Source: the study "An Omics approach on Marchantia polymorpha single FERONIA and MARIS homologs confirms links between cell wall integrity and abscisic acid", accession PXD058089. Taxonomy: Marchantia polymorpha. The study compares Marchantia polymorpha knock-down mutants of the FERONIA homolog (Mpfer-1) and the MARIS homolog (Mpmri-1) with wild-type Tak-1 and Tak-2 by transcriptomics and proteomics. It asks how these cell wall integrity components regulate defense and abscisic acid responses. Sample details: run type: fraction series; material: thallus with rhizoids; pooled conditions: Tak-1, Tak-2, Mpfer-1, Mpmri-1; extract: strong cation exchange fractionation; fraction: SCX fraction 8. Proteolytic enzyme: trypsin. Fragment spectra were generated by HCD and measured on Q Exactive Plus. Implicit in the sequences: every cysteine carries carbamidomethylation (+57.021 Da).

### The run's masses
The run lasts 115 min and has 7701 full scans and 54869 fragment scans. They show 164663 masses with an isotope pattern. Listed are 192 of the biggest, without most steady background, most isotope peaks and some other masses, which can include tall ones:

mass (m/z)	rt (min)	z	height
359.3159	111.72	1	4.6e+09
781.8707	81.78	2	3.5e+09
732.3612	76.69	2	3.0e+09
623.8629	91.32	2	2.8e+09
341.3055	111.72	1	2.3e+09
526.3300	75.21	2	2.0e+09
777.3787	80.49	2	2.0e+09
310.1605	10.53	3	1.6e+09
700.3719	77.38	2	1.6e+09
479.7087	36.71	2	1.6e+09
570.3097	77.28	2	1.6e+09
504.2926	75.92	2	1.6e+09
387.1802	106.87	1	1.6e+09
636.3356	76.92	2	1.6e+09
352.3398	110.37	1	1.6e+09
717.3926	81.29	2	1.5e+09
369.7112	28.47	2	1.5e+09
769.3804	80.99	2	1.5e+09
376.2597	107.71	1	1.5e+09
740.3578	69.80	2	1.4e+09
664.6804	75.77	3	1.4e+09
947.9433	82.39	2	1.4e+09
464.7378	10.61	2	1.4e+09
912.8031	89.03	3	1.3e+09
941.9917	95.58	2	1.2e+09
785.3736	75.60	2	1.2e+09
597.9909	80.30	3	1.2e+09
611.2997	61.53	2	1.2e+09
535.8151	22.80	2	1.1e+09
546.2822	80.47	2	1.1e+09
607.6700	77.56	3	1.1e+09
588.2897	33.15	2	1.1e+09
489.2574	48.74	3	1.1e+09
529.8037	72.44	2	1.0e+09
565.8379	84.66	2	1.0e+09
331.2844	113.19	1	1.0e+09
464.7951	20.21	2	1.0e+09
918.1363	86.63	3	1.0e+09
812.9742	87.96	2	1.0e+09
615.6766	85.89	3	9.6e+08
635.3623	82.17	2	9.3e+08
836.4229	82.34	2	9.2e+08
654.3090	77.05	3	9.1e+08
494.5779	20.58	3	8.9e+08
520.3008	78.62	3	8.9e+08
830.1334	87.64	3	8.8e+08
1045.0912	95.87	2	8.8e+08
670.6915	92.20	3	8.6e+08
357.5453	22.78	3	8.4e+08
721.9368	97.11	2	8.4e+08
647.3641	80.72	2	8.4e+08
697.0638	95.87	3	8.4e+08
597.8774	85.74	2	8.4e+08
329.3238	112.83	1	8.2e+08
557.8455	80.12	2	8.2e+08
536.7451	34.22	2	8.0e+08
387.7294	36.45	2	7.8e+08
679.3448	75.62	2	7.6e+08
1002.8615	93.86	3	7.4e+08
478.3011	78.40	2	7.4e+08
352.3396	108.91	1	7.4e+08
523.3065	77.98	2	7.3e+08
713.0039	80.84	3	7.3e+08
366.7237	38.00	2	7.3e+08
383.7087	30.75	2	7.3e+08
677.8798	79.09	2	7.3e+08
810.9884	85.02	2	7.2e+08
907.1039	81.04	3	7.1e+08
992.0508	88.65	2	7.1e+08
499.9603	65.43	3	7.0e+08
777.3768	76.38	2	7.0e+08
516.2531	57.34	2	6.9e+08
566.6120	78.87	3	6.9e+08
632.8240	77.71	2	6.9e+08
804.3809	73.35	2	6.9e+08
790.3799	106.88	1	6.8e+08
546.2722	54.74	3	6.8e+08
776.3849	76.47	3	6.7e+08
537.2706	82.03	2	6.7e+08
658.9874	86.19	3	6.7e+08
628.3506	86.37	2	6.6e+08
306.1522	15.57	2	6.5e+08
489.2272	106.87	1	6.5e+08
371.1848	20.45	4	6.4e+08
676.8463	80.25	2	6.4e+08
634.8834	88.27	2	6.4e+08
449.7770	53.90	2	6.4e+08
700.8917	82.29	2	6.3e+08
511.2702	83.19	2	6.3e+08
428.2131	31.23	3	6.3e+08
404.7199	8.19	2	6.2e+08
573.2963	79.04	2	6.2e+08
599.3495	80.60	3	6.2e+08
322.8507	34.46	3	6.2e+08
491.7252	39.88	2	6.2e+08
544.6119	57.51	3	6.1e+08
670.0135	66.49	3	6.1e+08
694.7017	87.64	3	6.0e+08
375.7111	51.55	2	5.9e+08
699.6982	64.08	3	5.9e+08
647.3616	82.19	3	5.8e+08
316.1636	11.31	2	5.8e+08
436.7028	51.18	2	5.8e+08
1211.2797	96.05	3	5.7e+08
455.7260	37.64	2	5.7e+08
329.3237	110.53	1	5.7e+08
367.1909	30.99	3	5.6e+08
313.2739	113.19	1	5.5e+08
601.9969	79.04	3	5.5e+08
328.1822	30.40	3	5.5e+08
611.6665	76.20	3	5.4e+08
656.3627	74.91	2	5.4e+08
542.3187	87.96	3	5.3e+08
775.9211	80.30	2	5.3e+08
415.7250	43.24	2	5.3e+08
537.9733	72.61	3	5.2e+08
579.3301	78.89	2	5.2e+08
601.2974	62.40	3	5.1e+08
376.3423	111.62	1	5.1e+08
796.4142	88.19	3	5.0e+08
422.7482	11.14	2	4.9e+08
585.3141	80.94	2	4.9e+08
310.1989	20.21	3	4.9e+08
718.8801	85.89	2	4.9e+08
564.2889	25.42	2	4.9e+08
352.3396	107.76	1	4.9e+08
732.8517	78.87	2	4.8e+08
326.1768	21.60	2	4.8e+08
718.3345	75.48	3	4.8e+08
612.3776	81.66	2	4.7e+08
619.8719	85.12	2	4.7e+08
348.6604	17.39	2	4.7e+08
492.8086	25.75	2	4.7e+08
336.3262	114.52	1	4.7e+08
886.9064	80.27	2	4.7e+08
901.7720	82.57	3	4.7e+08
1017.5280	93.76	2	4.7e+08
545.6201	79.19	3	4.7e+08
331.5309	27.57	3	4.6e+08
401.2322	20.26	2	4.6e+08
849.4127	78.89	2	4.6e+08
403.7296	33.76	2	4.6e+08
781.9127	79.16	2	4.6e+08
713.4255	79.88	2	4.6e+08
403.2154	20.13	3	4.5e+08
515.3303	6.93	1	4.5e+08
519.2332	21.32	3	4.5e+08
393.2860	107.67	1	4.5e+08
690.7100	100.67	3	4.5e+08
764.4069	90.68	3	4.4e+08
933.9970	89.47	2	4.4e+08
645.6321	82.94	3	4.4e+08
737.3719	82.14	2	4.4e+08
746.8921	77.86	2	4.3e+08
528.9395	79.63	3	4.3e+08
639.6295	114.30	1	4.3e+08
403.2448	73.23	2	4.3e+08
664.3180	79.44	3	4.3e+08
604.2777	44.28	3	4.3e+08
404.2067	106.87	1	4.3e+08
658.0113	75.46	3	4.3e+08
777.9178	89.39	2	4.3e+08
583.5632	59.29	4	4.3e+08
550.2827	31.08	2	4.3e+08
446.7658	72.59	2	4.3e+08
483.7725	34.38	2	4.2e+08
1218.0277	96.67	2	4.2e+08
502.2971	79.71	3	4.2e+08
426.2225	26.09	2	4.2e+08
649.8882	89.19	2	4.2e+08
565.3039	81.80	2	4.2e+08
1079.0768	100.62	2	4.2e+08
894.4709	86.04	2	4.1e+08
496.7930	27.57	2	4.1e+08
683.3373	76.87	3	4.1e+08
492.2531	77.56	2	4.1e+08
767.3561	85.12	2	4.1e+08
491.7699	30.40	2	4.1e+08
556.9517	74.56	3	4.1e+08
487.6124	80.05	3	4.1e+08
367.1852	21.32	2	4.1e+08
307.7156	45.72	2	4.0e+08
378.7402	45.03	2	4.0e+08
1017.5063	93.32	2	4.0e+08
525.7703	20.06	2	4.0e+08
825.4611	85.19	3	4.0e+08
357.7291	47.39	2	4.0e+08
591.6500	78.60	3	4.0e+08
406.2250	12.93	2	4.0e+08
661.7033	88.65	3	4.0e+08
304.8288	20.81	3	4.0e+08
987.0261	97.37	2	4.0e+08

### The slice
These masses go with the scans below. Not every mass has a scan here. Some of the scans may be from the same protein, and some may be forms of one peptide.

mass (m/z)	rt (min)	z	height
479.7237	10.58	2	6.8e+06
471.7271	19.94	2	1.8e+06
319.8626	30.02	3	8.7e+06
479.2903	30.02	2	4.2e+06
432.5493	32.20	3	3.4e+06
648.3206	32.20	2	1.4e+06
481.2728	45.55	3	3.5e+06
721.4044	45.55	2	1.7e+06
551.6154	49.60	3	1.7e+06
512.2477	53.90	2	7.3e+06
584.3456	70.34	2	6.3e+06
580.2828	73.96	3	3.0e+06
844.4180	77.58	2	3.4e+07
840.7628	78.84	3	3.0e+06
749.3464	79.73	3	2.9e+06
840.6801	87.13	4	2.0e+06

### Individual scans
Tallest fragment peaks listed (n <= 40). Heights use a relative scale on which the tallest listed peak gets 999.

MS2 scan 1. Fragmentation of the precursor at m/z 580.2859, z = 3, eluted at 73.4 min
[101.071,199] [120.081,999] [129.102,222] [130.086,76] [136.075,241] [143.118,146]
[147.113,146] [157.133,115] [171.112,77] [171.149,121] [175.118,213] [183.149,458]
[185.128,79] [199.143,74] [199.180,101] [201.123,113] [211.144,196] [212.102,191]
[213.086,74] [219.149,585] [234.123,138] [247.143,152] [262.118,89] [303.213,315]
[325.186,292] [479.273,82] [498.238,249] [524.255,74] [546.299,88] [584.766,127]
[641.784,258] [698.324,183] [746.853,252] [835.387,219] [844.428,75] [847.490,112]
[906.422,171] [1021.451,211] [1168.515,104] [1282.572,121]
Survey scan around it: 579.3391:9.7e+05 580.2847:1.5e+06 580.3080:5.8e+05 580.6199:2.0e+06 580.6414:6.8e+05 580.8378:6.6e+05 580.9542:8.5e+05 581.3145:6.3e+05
Proposed peptides:
* VFPLNFDASSDQDKR, probability 0.99
Interpreted peaks:
[101.071,199] [Q immonium] [120.081,999] [F immonium] [129.102,222] [none] [130.086,76] [none] [136.075,241] [none] [143.118,146] [none]
[147.113,146] [none] [157.133,115] [none] [171.112,77] [none] [171.149,121] [none] [175.118,213] [y1] [183.149,458] [int. PL-CO]
[185.128,79] [none] [199.143,74] [none] [199.180,101] [none] [201.123,113] [none] [211.144,196] [int. PL] [212.102,191] [none]
[213.086,74] [none] [219.149,585] [a2] [234.123,138] [int. NF-CO] [247.143,152] [b2] [262.118,89] [int. NF] [303.213,315] [y2]
[325.186,292] [int. PLN] [479.273,82] [none] [498.238,249] [y13 3+] [524.255,74] [none] [546.299,88] [y4] [584.766,127] [y10 2+]
[641.784,258] [y11 2+] [698.324,183] [y12 2+] [746.853,252] [y13 2+] [835.387,219] [y7] [844.428,75] [none] [847.490,112] [none]
[906.422,171] [y8] [1021.451,211] [y9] [1168.515,104] [y10] [1282.572,121] [y11]

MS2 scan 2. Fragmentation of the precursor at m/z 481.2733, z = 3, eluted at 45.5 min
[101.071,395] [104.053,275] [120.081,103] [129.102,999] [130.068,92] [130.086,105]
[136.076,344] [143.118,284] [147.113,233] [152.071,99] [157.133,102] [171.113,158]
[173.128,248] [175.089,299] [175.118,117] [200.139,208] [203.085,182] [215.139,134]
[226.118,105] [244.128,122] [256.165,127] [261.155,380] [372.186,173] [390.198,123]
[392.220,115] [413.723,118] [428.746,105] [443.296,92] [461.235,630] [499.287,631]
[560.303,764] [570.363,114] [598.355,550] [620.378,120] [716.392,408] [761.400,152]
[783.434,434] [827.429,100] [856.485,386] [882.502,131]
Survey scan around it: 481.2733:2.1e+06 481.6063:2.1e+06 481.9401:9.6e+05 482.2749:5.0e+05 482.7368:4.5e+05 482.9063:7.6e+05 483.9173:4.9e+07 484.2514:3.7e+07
Proposed peptides:
* KGIEAVQGVVAENK, probability 0.99
Interpreted peaks:
[101.071,395] [Q immonium] [104.053,275] [none] [120.081,103] [none] [129.102,999] [y1-H2O] [130.068,92] [none] [130.086,105] [y1-NH3]
[136.076,344] [none] [143.118,284] [int. GI-CO] [147.113,233] [y1] [152.071,99] [none] [157.133,102] [none] [171.113,158] [int. GI]
[173.128,248] [none] [175.089,299] [none] [175.118,117] [none] [200.139,208] [none] [203.085,182] [none] [215.139,134] [none]
[226.118,105] [none] [244.128,122] [y2-NH3] [256.165,127] [int. GVV] [261.155,380] [y2] [372.186,173] [y3-H2O] [390.198,123] [y3]
[392.220,115] [b8 2+] [413.723,118] [y8-H2O 2+] [428.746,105] [none] [443.296,92] [none] [461.235,630] [y4] [499.287,631] [b5]
[560.303,764] [y5] [570.363,114] [a6] [598.355,550] [b6] [620.378,120] [none] [716.392,408] [y7] [761.400,152] [none]
[783.434,434] [b8] [827.429,100] [y8-NH3] [856.485,386] [none] [882.502,131] [b9]

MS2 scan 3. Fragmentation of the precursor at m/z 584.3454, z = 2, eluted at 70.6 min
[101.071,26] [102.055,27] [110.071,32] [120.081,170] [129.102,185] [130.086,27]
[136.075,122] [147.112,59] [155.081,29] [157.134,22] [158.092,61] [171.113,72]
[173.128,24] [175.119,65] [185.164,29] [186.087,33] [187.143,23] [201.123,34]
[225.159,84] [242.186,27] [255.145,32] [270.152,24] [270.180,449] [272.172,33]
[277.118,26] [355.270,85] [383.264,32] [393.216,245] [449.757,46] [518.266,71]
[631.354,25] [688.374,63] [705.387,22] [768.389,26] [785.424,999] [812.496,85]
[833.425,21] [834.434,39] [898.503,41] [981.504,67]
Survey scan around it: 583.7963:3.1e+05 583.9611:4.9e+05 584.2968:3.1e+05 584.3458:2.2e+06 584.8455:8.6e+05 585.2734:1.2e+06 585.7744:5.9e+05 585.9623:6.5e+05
Proposed peptides:
* LGVIPGIGGTQR, probability 0.99
Interpreted peaks:
[101.071,26] [Q immonium] [102.055,27] [none] [110.071,32] [none] [120.081,170] [none] [129.102,185] [none] [130.086,27] [none]
[136.075,122] [none] [147.112,59] [none] [155.081,29] [int. PG] [157.134,22] [none] [158.092,61] [y1-NH3] [171.113,72] [b2]
[173.128,24] [none] [175.119,65] [y1] [185.164,29] [none] [186.087,33] [none] [187.143,23] [none] [201.123,34] [none]
[225.159,84] [none] [242.186,27] [a3] [255.145,32] [none] [270.152,24] [none] [270.180,449] [b3] [272.172,33] [none]
[277.118,26] [none] [355.270,85] [a4] [383.264,32] [b4] [393.216,245] [y8 2+] [449.757,46] [y9 2+] [518.266,71] [y5]
[631.354,25] [y6] [688.374,63] [y7] [705.387,22] [none] [768.389,26] [none] [785.424,999] [y8] [812.496,85] [none]
[833.425,21] [none] [834.434,39] [none] [898.503,41] [y9] [981.504,67] [none]

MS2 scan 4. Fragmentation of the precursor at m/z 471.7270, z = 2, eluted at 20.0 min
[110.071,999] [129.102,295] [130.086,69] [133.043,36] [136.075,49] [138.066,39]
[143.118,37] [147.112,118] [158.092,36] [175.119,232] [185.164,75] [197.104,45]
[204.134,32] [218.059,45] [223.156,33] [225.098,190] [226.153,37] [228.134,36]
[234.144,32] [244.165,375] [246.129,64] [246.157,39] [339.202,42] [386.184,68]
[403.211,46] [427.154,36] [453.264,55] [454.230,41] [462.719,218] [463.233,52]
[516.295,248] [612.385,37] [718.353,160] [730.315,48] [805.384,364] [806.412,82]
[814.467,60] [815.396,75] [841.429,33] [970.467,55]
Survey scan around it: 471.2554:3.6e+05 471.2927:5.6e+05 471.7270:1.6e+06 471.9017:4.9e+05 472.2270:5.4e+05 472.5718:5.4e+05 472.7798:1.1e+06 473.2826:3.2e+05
Proposed peptides:
* HSSDLPMR, probability 0.99
Interpreted peaks:
[110.071,999] [H immonium] [129.102,295] [none] [130.086,69] [none] [133.043,36] [none] [136.075,49] [none] [138.066,39] [none]
[143.118,37] [none] [147.112,118] [none] [158.092,36] [y1-NH3] [175.119,232] [y1] [185.164,75] [none] [197.104,45] [a2]
[204.134,32] [none] [218.059,45] [none] [223.156,33] [none] [225.098,190] [b2] [226.153,37] [none] [228.134,36] [none]
[234.144,32] [none] [244.165,375] [none] [246.129,64] [none] [246.157,39] [none] [339.202,42] [none] [386.184,68] [y3-NH3]
[403.211,46] [y3] [427.154,36] [b4] [453.264,55] [none] [454.230,41] [none] [462.719,218] [p-H2O 2+] [463.233,52] [none]
[516.295,248] [y4] [612.385,37] [none] [718.353,160] [y6] [730.315,48] [none] [805.384,364] [y7] [806.412,82] [none]
[814.467,60] [none] [815.396,75] [none] [841.429,33] [none] [970.467,55] [none]

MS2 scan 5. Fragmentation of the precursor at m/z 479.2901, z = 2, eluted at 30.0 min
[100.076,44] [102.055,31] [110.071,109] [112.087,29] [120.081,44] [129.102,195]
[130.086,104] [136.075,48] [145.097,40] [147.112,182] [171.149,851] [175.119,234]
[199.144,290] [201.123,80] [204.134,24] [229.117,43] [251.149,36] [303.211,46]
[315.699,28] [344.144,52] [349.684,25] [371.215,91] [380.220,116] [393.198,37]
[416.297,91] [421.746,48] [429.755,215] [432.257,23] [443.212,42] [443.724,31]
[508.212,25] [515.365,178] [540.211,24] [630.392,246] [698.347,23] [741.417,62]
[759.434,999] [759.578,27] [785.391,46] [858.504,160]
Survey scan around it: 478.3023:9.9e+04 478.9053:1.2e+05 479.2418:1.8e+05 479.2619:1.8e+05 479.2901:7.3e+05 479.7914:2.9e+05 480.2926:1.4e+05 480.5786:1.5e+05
Proposed peptides:
* VVEDVIKR, probability 0.99
Interpreted peaks:
[100.076,44] [none] [102.055,31] [E immonium] [110.071,109] [none] [112.087,29] [R-NH3 immonium] [120.081,44] [none] [129.102,195] [none]
[130.086,104] [none] [136.075,48] [none] [145.097,40] [none] [147.112,182] [none] [171.149,851] [a2] [175.119,234] [y1]
[199.144,290] [b2] [201.123,80] [int. VE-CO] [204.134,24] [none] [229.117,43] [int. VE] [251.149,36] [none] [303.211,46] [y2]
[315.699,28] [y5 2+] [344.144,52] [int. VED] [349.684,25] [none] [371.215,91] [y6-H2O 2+] [380.220,116] [y6 2+] [393.198,37] [none]
[416.297,91] [y3] [421.746,48] [none] [429.755,215] [y7 2+] [432.257,23] [none] [443.212,42] [b4] [443.724,31] [none]
[508.212,25] [none] [515.365,178] [y4] [540.211,24] [none] [630.392,246] [y5] [698.347,23] [none] [741.417,62] [y6-H2O]
[759.434,999] [y6] [759.578,27] [none] [785.391,46] [none] [858.504,160] [y7]

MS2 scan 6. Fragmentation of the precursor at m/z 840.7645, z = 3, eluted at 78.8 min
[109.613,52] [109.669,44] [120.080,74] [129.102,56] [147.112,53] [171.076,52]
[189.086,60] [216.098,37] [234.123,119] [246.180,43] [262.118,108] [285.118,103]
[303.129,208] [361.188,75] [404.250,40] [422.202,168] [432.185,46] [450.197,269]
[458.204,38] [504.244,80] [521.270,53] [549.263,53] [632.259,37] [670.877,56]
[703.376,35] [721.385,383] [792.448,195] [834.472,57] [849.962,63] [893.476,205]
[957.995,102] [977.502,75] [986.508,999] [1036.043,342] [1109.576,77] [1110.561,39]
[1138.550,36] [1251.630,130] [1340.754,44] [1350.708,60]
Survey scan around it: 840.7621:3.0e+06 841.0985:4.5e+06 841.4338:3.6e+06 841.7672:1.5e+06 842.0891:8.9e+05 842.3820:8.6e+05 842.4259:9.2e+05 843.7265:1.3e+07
Proposed peptides:
* STNFVGESDSRPPNVVIPGYGTVK, probability 0.99
Interpreted peaks:
[109.613,52] [none] [109.669,44] [none] [120.080,74] [F immonium] [129.102,56] [y1-H2O] [147.112,53] [y1] [171.076,52] [b2-H2O]
[189.086,60] [b2] [216.098,37] [int. TN] [234.123,119] [int. NF-CO] [246.180,43] [y2] [262.118,108] [int. NF] [285.118,103] [b3-H2O]
[303.129,208] [b3] [361.188,75] [int. NFV] [404.250,40] [y4] [422.202,168] [a4] [432.185,46] [b4-H2O] [450.197,269] [b4]
[458.204,38] [none] [504.244,80] [none] [521.270,53] [a5] [549.263,53] [b5] [632.259,37] [none] [670.877,56] [y13 2+]
[703.376,35] [y7-H2O] [721.385,383] [y7] [792.448,195] [y15 2+] [834.472,57] [y8] [849.962,63] [y16 2+] [893.476,205] [y17 2+]
[957.995,102] [y18 2+] [977.502,75] [none] [986.508,999] [y19 2+] [1036.043,342] [y20 2+] [1109.576,77] [y21 2+] [1110.561,39] [none]
[1138.550,36] [none] [1251.630,130] [none] [1340.754,44] [y13] [1350.708,60] [none]

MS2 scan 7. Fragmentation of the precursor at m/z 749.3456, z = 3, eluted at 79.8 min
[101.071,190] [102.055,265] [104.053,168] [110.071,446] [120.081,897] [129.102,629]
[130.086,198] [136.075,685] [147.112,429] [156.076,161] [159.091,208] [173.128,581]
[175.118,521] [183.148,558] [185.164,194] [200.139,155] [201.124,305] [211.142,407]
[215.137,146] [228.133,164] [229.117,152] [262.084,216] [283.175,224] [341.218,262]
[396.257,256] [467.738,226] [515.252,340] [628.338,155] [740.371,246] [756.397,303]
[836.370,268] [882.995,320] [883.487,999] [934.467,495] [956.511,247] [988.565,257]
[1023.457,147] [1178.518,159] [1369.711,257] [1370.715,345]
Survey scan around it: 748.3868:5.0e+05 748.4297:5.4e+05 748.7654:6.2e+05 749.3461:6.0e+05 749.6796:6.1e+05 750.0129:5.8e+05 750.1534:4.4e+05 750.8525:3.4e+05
Proposed peptides:
* SLNM(+15.99)LSCFVEDPNSDAFKR, probability 0.60
Interpreted peaks:
[101.071,190] [none] [102.055,265] [E immonium] [104.053,168] [M immonium] [110.071,446] [none] [120.081,897] [F immonium] [129.102,629] [none]
[130.086,198] [none] [136.075,685] [none] [147.112,429] [none] [156.076,161] [none] [159.091,208] [none] [173.128,581] [a2]
[175.118,521] [y1] [183.148,558] [none] [185.164,194] [none] [200.139,155] [none] [201.124,305] [b2] [211.142,407] [none]
[215.137,146] [none] [228.133,164] [none] [229.117,152] [none] [262.084,216] [none] [283.175,224] [none] [341.218,262] [none]
[396.257,256] [none] [467.738,226] [y8 2+] [515.252,340] [none] [628.338,155] [none] [740.371,246] [none] [756.397,303] [none]
[836.370,268] [y14 2+] [882.995,320] [none] [883.487,999] [none] [934.467,495] [y8] [956.511,247] [none] [988.565,257] [none]
[1023.457,147] [y17 2+] [1178.518,159] [none] [1369.711,257] [none] [1370.715,345] [none]

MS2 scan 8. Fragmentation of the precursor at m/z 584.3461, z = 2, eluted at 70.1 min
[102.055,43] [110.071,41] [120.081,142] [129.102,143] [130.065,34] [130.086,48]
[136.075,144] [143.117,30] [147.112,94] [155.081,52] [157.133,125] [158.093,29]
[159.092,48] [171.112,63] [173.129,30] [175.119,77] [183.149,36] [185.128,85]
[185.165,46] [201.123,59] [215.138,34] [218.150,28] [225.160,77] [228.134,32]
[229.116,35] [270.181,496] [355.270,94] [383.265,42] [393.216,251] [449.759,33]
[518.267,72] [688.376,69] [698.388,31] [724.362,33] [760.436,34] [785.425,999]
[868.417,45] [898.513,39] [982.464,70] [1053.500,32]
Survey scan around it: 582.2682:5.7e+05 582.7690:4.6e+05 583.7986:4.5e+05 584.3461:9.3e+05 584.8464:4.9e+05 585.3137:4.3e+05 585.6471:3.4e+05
Same precursor as scan 3. The peaks in common include that scan's b4, y1, y5, y7, y8, y8 2+, y9 and y9 2+.
Proposed peptides:
* LGVIPGIGGTQR, probability 0.99
Interpreted peaks:
[102.055,43] [none] [110.071,41] [none] [120.081,142] [none] [129.102,143] [none] [130.065,34] [none] [130.086,48] [none]
[136.075,144] [none] [143.117,30] [a2] [147.112,94] [none] [155.081,52] [int. PG] [157.133,125] [none] [158.093,29] [y1-NH3]
[159.092,48] [none] [171.112,63] [b2] [173.129,30] [none] [175.119,77] [y1] [183.149,36] [none] [185.128,85] [none]
[185.165,46] [none] [201.123,59] [none] [215.138,34] [none] [218.150,28] [none] [225.160,77] [none] [228.134,32] [int. GIG]
[229.116,35] [none] [270.181,496] [b3] [355.270,94] [a4] [383.265,42] [b4] [393.216,251] [y8 2+] [449.759,33] [y9 2+]
[518.267,72] [y5] [688.376,69] [y7] [698.388,31] [none] [724.362,33] [none] [760.436,34] [none] [785.425,999] [y8]
[868.417,45] [none] [898.513,39] [y9] [982.464,70] [none] [1053.500,32] [none]

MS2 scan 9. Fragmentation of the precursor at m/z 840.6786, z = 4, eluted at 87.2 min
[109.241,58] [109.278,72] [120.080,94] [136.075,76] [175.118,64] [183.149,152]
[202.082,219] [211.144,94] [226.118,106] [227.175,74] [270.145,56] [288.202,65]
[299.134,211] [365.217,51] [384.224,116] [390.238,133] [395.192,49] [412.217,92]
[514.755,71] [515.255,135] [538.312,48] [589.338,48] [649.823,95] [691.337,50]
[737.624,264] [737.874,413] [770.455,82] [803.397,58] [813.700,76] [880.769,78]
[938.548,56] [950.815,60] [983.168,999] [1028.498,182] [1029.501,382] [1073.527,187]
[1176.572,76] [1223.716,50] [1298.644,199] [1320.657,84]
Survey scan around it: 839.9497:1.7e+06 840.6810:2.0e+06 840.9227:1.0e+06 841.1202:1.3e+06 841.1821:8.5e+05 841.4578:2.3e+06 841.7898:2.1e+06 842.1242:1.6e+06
Proposed peptides:
* SNPLPPLPDQVFVRPDEDLTHDAVDTTLTR picked at isotope +1, probability 0.60
Interpreted peaks:
[109.241,58] [none] [109.278,72] [none] [120.080,94] [F immonium] [136.075,76] [none] [175.118,64] [y1] [183.149,152] [none]
[202.082,219] [b2] [211.144,94] [none] [226.118,106] [none] [227.175,74] [none] [270.145,56] [none] [288.202,65] [none]
[299.134,211] [b3] [365.217,51] [none] [384.224,116] [a4] [390.238,133] [none] [395.192,49] [b4-NH3] [412.217,92] [b4]
[514.755,71] [none] [515.255,135] [none] [538.312,48] [none] [589.338,48] [none] [649.823,95] [none] [691.337,50] [none]
[737.624,264] [none] [737.874,413] [none] [770.455,82] [none] [803.397,58] [none] [813.700,76] [none] [880.769,78] [y23 3+]
[938.548,56] [none] [950.815,60] [y25 3+] [983.168,999] [y26 3+] [1028.498,182] [b28 3+] [1029.501,382] [none] [1073.527,187] [none]
[1176.572,76] [none] [1223.716,50] [none] [1298.644,199] [none] [1320.657,84] [y23 2+]

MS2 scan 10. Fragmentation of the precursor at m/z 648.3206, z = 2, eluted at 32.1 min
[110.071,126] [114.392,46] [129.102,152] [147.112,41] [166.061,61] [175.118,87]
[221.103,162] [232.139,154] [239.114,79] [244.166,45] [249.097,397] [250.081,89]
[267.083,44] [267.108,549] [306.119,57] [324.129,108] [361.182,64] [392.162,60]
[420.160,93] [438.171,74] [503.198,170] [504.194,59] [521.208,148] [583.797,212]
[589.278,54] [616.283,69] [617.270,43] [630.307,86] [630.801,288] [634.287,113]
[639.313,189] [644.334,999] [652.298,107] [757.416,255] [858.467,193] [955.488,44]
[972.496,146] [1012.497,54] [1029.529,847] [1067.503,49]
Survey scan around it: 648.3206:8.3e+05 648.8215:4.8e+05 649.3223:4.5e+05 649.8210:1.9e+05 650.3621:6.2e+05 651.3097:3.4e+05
Proposed peptides:
* EHGNTLPSVEGR, probability 0.99
Interpreted peaks:
[110.071,126] [H immonium] [114.392,46] [none] [129.102,152] [none] [147.112,41] [none] [166.061,61] [none] [175.118,87] [y1]
[221.103,162] [none] [232.139,154] [y2] [239.114,79] [a2] [244.166,45] [none] [249.097,397] [b2-H2O] [250.081,89] [none]
[267.083,44] [none] [267.108,549] [b2] [306.119,57] [b3-H2O] [324.129,108] [b3] [361.182,64] [y3] [392.162,60] [none]
[420.160,93] [b4-H2O] [438.171,74] [b4] [503.198,170] [none] [504.194,59] [none] [521.208,148] [b5-H2O] [583.797,212] [y11 2+]
[589.278,54] [none] [616.283,69] [none] [617.270,43] [none] [630.307,86] [none] [630.801,288] [none] [634.287,113] [b6-H2O]
[639.313,189] [p-H2O 2+] [644.334,999] [y6] [652.298,107] [b6] [757.416,255] [y7] [858.467,193] [y8] [955.488,44] [y9-NH3]
[972.496,146] [none] [1012.497,54] [y10-NH3] [1029.529,847] [y10] [1067.503,49] [none]

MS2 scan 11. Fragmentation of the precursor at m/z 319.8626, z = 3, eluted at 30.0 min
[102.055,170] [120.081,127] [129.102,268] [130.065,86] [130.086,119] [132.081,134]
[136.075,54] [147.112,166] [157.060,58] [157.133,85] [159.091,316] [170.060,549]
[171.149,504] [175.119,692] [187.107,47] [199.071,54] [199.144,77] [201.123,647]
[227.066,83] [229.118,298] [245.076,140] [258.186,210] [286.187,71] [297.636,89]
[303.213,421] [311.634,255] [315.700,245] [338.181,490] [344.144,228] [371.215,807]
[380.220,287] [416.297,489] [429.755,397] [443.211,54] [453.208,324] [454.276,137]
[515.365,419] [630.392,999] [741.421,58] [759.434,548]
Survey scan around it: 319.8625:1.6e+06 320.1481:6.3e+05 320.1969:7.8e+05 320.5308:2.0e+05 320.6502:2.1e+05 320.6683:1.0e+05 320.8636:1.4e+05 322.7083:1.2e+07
Same neutral mass as scan 5, at another charge and at about the same time. The peaks in common include scan 5's y2, y3, y4, y5, y5 2+, y6, y6 2+ and y7 2+.
Proposed peptides:
* VVEDVIKR, probability 0.99
Interpreted peaks:
[102.055,170] [E immonium] [120.081,127] [none] [129.102,268] [none] [130.065,86] [none] [130.086,119] [none] [132.081,134] [none]
[136.075,54] [none] [147.112,166] [none] [157.060,58] [none] [157.133,85] [none] [159.091,316] [none] [170.060,549] [none]
[171.149,504] [a2] [175.119,692] [y1] [187.107,47] [none] [199.071,54] [none] [199.144,77] [b2] [201.123,647] [int. VE-CO]
[227.066,83] [int. ED-H2O] [229.118,298] [int. VE] [245.076,140] [int. ED] [258.186,210] [y4 2+] [286.187,71] [y2-NH3] [297.636,89] [none]
[303.213,421] [y2] [311.634,255] [none] [315.700,245] [y5 2+] [338.181,490] [none] [344.144,228] [int. VED] [371.215,807] [y6-H2O 2+]
[380.220,287] [y6 2+] [416.297,489] [y3] [429.755,397] [y7 2+] [443.211,54] [b4] [453.208,324] [none] [454.276,137] [none]
[515.365,419] [y4] [630.392,999] [y5] [741.421,58] [y6-H2O] [759.434,548] [y6]

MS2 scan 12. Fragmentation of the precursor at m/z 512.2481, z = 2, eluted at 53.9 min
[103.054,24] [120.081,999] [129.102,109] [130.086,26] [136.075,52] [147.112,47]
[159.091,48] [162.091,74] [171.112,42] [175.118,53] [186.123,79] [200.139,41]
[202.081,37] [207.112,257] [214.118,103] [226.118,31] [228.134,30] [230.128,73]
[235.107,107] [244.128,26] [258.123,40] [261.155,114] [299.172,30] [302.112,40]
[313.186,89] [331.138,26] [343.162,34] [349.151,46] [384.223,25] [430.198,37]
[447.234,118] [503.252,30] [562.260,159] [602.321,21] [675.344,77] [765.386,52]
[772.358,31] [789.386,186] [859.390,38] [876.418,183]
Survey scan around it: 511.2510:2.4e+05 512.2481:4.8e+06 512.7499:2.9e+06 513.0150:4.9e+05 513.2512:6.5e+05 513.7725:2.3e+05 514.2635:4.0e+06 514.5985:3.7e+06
Proposed peptides:
* FSNIDWNK, probability 0.99
Interpreted peaks:
[103.054,24] [none] [120.081,999] [F immonium] [129.102,109] [y1-H2O] [130.086,26] [y1-NH3] [136.075,52] [none] [147.112,47] [y1]
[159.091,48] [W immonium] [162.091,74] [none] [171.112,42] [none] [175.118,53] [none] [186.123,79] [none] [200.139,41] [int. NI-CO]
[202.081,37] [int. SN] [207.112,257] [a2] [214.118,103] [none] [226.118,31] [none] [228.134,30] [int. NI] [230.128,73] [none]
[235.107,107] [b2] [244.128,26] [y2-NH3] [258.123,40] [none] [261.155,114] [y2] [299.172,30] [none] [302.112,40] [int. DW]
[313.186,89] [none] [331.138,26] [b3-H2O] [343.162,34] [int. NID] [349.151,46] [b3] [384.223,25] [none] [430.198,37] [y7-NH3 2+]
[447.234,118] [y3] [503.252,30] [none] [562.260,159] [y4] [602.321,21] [none] [675.344,77] [y5] [765.386,52] [none]
[772.358,31] [y6-NH3] [789.386,186] [y6] [859.390,38] [none] [876.418,183] [y7]

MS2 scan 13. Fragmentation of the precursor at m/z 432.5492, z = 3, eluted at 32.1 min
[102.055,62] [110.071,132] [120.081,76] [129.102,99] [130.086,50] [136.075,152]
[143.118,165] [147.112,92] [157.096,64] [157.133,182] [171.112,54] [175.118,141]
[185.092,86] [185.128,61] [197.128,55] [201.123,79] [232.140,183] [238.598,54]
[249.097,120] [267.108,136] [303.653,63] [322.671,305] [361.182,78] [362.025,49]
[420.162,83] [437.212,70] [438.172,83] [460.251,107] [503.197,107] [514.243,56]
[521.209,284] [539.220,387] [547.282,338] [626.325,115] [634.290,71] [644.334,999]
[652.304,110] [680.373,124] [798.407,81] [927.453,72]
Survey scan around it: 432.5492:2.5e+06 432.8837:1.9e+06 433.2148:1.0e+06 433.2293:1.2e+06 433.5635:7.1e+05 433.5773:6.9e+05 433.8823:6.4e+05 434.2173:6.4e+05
Same neutral mass as scan 10, at another charge and at about the same time. Recurring here: that scan's b2, b4, b6, y1, y2, y3 and y6.
Proposed peptides:
* EHGNTLPSVEGR, probability 0.99
Interpreted peaks:
[102.055,62] [a1] [110.071,132] [H immonium] [120.081,76] [none] [129.102,99] [none] [130.086,50] [none] [136.075,152] [none]
[143.118,165] [none] [147.112,92] [none] [157.096,64] [int. PS-CO] [157.133,182] [none] [171.112,54] [none] [175.118,141] [y1]
[185.092,86] [int. PS] [185.128,61] [none] [197.128,55] [none] [201.123,79] [none] [232.140,183] [y2] [238.598,54] [none]
[249.097,120] [b2-H2O] [267.108,136] [b2] [303.653,63] [none] [322.671,305] [y6 2+] [361.182,78] [y3] [362.025,49] [none]
[420.162,83] [b4-H2O] [437.212,70] [none] [438.172,83] [b4] [460.251,107] [y4] [503.197,107] [none] [514.243,56] [none]
[521.209,284] [b5-H2O] [539.220,387] [b5] [547.282,338] [y5] [626.325,115] [y6-H2O] [634.290,71] [b6-H2O] [644.334,999] [y6]
[652.304,110] [b6] [680.373,124] [none] [798.407,81] [none] [927.453,72] [none]

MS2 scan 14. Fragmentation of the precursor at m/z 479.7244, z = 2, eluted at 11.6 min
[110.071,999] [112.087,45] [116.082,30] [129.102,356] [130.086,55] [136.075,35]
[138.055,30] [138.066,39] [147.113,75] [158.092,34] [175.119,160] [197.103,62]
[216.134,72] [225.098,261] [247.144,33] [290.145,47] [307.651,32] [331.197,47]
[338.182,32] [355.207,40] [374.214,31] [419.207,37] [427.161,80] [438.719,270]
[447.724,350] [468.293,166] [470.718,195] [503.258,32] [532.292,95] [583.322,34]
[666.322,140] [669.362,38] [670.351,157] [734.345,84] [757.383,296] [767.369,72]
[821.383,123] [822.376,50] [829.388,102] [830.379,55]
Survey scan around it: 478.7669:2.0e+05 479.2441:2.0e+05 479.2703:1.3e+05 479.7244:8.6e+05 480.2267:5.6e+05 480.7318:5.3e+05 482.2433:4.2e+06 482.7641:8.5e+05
Against scan 4, this peptide measures about 15.99 Da heavier. The peaks in common include that scan's b2, b4 and y1. Shifted by that mass: that scan's y3 to 419.207, y4 to 532.292, y6 to 734.345, y7 to 821.383.
Proposed peptides:
* HSSDLPM(+15.99)R, probability 0.99
Interpreted peaks:
[110.071,999] [H immonium] [112.087,45] [R-NH3 immonium] [116.082,30] [none] [129.102,356] [none] [130.086,55] [none] [136.075,35] [none]
[138.055,30] [none] [138.066,39] [none] [147.113,75] [none] [158.092,34] [y1-NH3] [175.119,160] [y1] [197.103,62] [a2]
[216.134,72] [none] [225.098,261] [b2] [247.144,33] [none] [290.145,47] [none] [307.651,32] [none] [331.197,47] [none]
[338.182,32] [none] [355.207,40] [y3-CH4SO] [374.214,31] [none] [419.207,37] [y3] [427.161,80] [b4] [438.719,270] [none]
[447.724,350] [p-CH4SO 2+] [468.293,166] [y4-CH4SO] [470.718,195] [p-H2O 2+] [503.258,32] [none] [532.292,95] [y4] [583.322,34] [y5-CH4SO]
[666.322,140] [none] [669.362,38] [none] [670.351,157] [y6-CH4SO] [734.345,84] [y6] [757.383,296] [y7-CH4SO] [767.369,72] [none]
[821.383,123] [y7] [822.376,50] [none] [829.388,102] [none] [830.379,55] [none]

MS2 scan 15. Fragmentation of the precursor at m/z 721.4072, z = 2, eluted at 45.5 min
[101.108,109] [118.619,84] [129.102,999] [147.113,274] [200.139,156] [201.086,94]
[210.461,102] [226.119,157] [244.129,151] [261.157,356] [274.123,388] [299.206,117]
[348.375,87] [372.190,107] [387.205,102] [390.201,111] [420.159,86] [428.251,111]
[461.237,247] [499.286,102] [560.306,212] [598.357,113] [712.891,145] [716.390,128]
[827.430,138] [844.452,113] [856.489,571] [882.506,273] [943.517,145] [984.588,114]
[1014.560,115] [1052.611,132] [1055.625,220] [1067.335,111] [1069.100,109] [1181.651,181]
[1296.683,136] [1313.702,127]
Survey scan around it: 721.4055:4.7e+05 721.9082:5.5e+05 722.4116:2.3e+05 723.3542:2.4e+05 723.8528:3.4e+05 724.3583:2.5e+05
Same neutral mass as scan 2, at another charge and at about the same time. Recurring here: that scan's b6, b9, y1, y2, y3, y4, y5 and y7.
Proposed peptides:
* KGIEAVQGVVAENK, probability 0.99
Interpreted peaks:
[101.108,109] [a1] [118.619,84] [none] [129.102,999] [y1-H2O] [147.113,274] [y1] [200.139,156] [none] [201.086,94] [int. EA]
[210.461,102] [none] [226.119,157] [none] [244.129,151] [y2-NH3] [261.157,356] [y2] [274.123,388] [none] [299.206,117] [b3]
[348.375,87] [none] [372.190,107] [y3-H2O] [387.205,102] [none] [390.201,111] [y3] [420.159,86] [none] [428.251,111] [b4]
[461.237,247] [y4] [499.286,102] [b5] [560.306,212] [y5] [598.357,113] [b6] [712.891,145] [p-NH3 2+] [716.390,128] [y7]
[827.430,138] [y8-NH3] [844.452,113] [y8] [856.489,571] [none] [882.506,273] [b9] [943.517,145] [y9] [984.588,114] [none]
[1014.560,115] [y10] [1052.611,132] [b11] [1055.625,220] [none] [1067.335,111] [none] [1069.100,109] [none] [1181.651,181] [b12]
[1296.683,136] [y13-NH3] [1313.702,127] [y13]

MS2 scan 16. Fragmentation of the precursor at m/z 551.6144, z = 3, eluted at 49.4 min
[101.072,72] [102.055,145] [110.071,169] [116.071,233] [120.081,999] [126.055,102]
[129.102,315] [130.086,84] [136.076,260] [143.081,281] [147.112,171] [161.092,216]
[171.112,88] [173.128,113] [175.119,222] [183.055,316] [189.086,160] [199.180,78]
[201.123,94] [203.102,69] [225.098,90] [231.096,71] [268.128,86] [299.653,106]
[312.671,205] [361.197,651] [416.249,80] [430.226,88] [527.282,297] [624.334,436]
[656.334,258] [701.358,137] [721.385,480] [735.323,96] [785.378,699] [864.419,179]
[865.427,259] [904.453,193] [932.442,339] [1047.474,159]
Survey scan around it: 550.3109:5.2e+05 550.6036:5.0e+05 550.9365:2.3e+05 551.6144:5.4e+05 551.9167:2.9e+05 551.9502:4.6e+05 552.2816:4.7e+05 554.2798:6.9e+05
Proposed peptides:
* LREAADEFPPPPGEK, probability 0.99
Interpreted peaks:
[101.072,72] [none] [102.055,145] [E immonium] [110.071,169] [none] [116.071,233] [none] [120.081,999] [F immonium] [126.055,102] [none]
[129.102,315] [y1-H2O] [130.086,84] [y1-NH3] [136.076,260] [none] [143.081,281] [int. AA] [147.112,171] [y1] [161.092,216] [none]
[171.112,88] [none] [173.128,113] [none] [175.119,222] [none] [183.055,316] [none] [189.086,160] [none] [199.180,78] [none]
[201.123,94] [none] [203.102,69] [none] [225.098,90] [none] [231.096,71] [none] [268.128,86] [none] [299.653,106] [none]
[312.671,205] [y6 2+] [361.197,651] [y7 2+] [416.249,80] [none] [430.226,88] [y4] [527.282,297] [y5] [624.334,436] [y6]
[656.334,258] [b6] [701.358,137] [none] [721.385,480] [y7] [735.323,96] [none] [785.378,699] [b7] [864.419,179] [none]
[865.427,259] [none] [904.453,193] [a8] [932.442,339] [b8] [1047.474,159] [none]

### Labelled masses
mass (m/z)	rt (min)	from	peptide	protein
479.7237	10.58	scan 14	HSSDLPM(+15.99)R	Terpene cyclase/mutase family member (A0A176VI91)
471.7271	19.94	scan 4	HSSDLPMR	Terpene cyclase/mutase family member (A0A176VI91)
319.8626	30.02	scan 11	VVEDVIKR	Phosphoacetylglucosamine mutase (A0A176WDF6)
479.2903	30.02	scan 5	VVEDVIKR	Phosphoacetylglucosamine mutase (A0A176WDF6)
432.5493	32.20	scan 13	EHGNTLPSVEGR	Phosphoacetylglucosamine mutase (A0A176WDF6)
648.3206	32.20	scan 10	EHGNTLPSVEGR	Phosphoacetylglucosamine mutase (A0A176WDF6)
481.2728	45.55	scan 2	KGIEAVQGVVAENK	Phosphoacetylglucosamine mutase (A0A176WDF6)
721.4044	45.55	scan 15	KGIEAVQGVVAENK	Phosphoacetylglucosamine mutase (A0A176WDF6)
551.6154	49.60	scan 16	LREAADEFPPPPGEK	Phosphoacetylglucosamine mutase (A0A176WDF6)
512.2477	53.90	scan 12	FSNIDWNK	Terpene cyclase/mutase family member (A0A176VI91)
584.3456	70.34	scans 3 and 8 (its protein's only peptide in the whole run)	LGVIPGIGGTQR	Probable enoyl-CoA hydratase, mitochondrial (A0AAF6BTU4) (rests on one peptide)
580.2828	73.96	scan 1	VFPLNFDASSDQDKR	Phosphoacetylglucosamine mutase (A0A176WDF6)
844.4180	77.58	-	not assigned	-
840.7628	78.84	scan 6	STNFVGESDSRPPNVVIPGYGTVK	Phosphoacetylglucosamine mutase (A0A176WDF6)
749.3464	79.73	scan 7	SLNM(+15.99)LSCFVEDPNSDAFKR (uncertain)	Terpene cyclase/mutase family member (A0A176VI91), if the peptide is right
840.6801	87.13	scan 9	SNPLPPLPDQVFVRPDEDLTHDAVDTTLTR picked at isotope +1 (uncertain)	Terpene cyclase/mutase family member (A0A176VI91), if the peptide is right

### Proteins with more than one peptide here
- Scans 1, 2, 5, 6, 10, 11, 13, 15 and 16: 6 peptides of Phosphoacetylglucosamine mutase (AXG93_3016s1350, A0A176WDF6). These scans cover residues 111-125, 211-218, 249-262, 364-378, 431-454 and 522-533 of its 671 residues.
- Scans 4, 12 and 14: 2 peptides of Terpene cyclase/mutase family member (AXG93_3818s1210, A0A176VI91). These scans cover residues 58-65 and 295-302 of its 758 residues. Scans 7 and 9 may belong here too.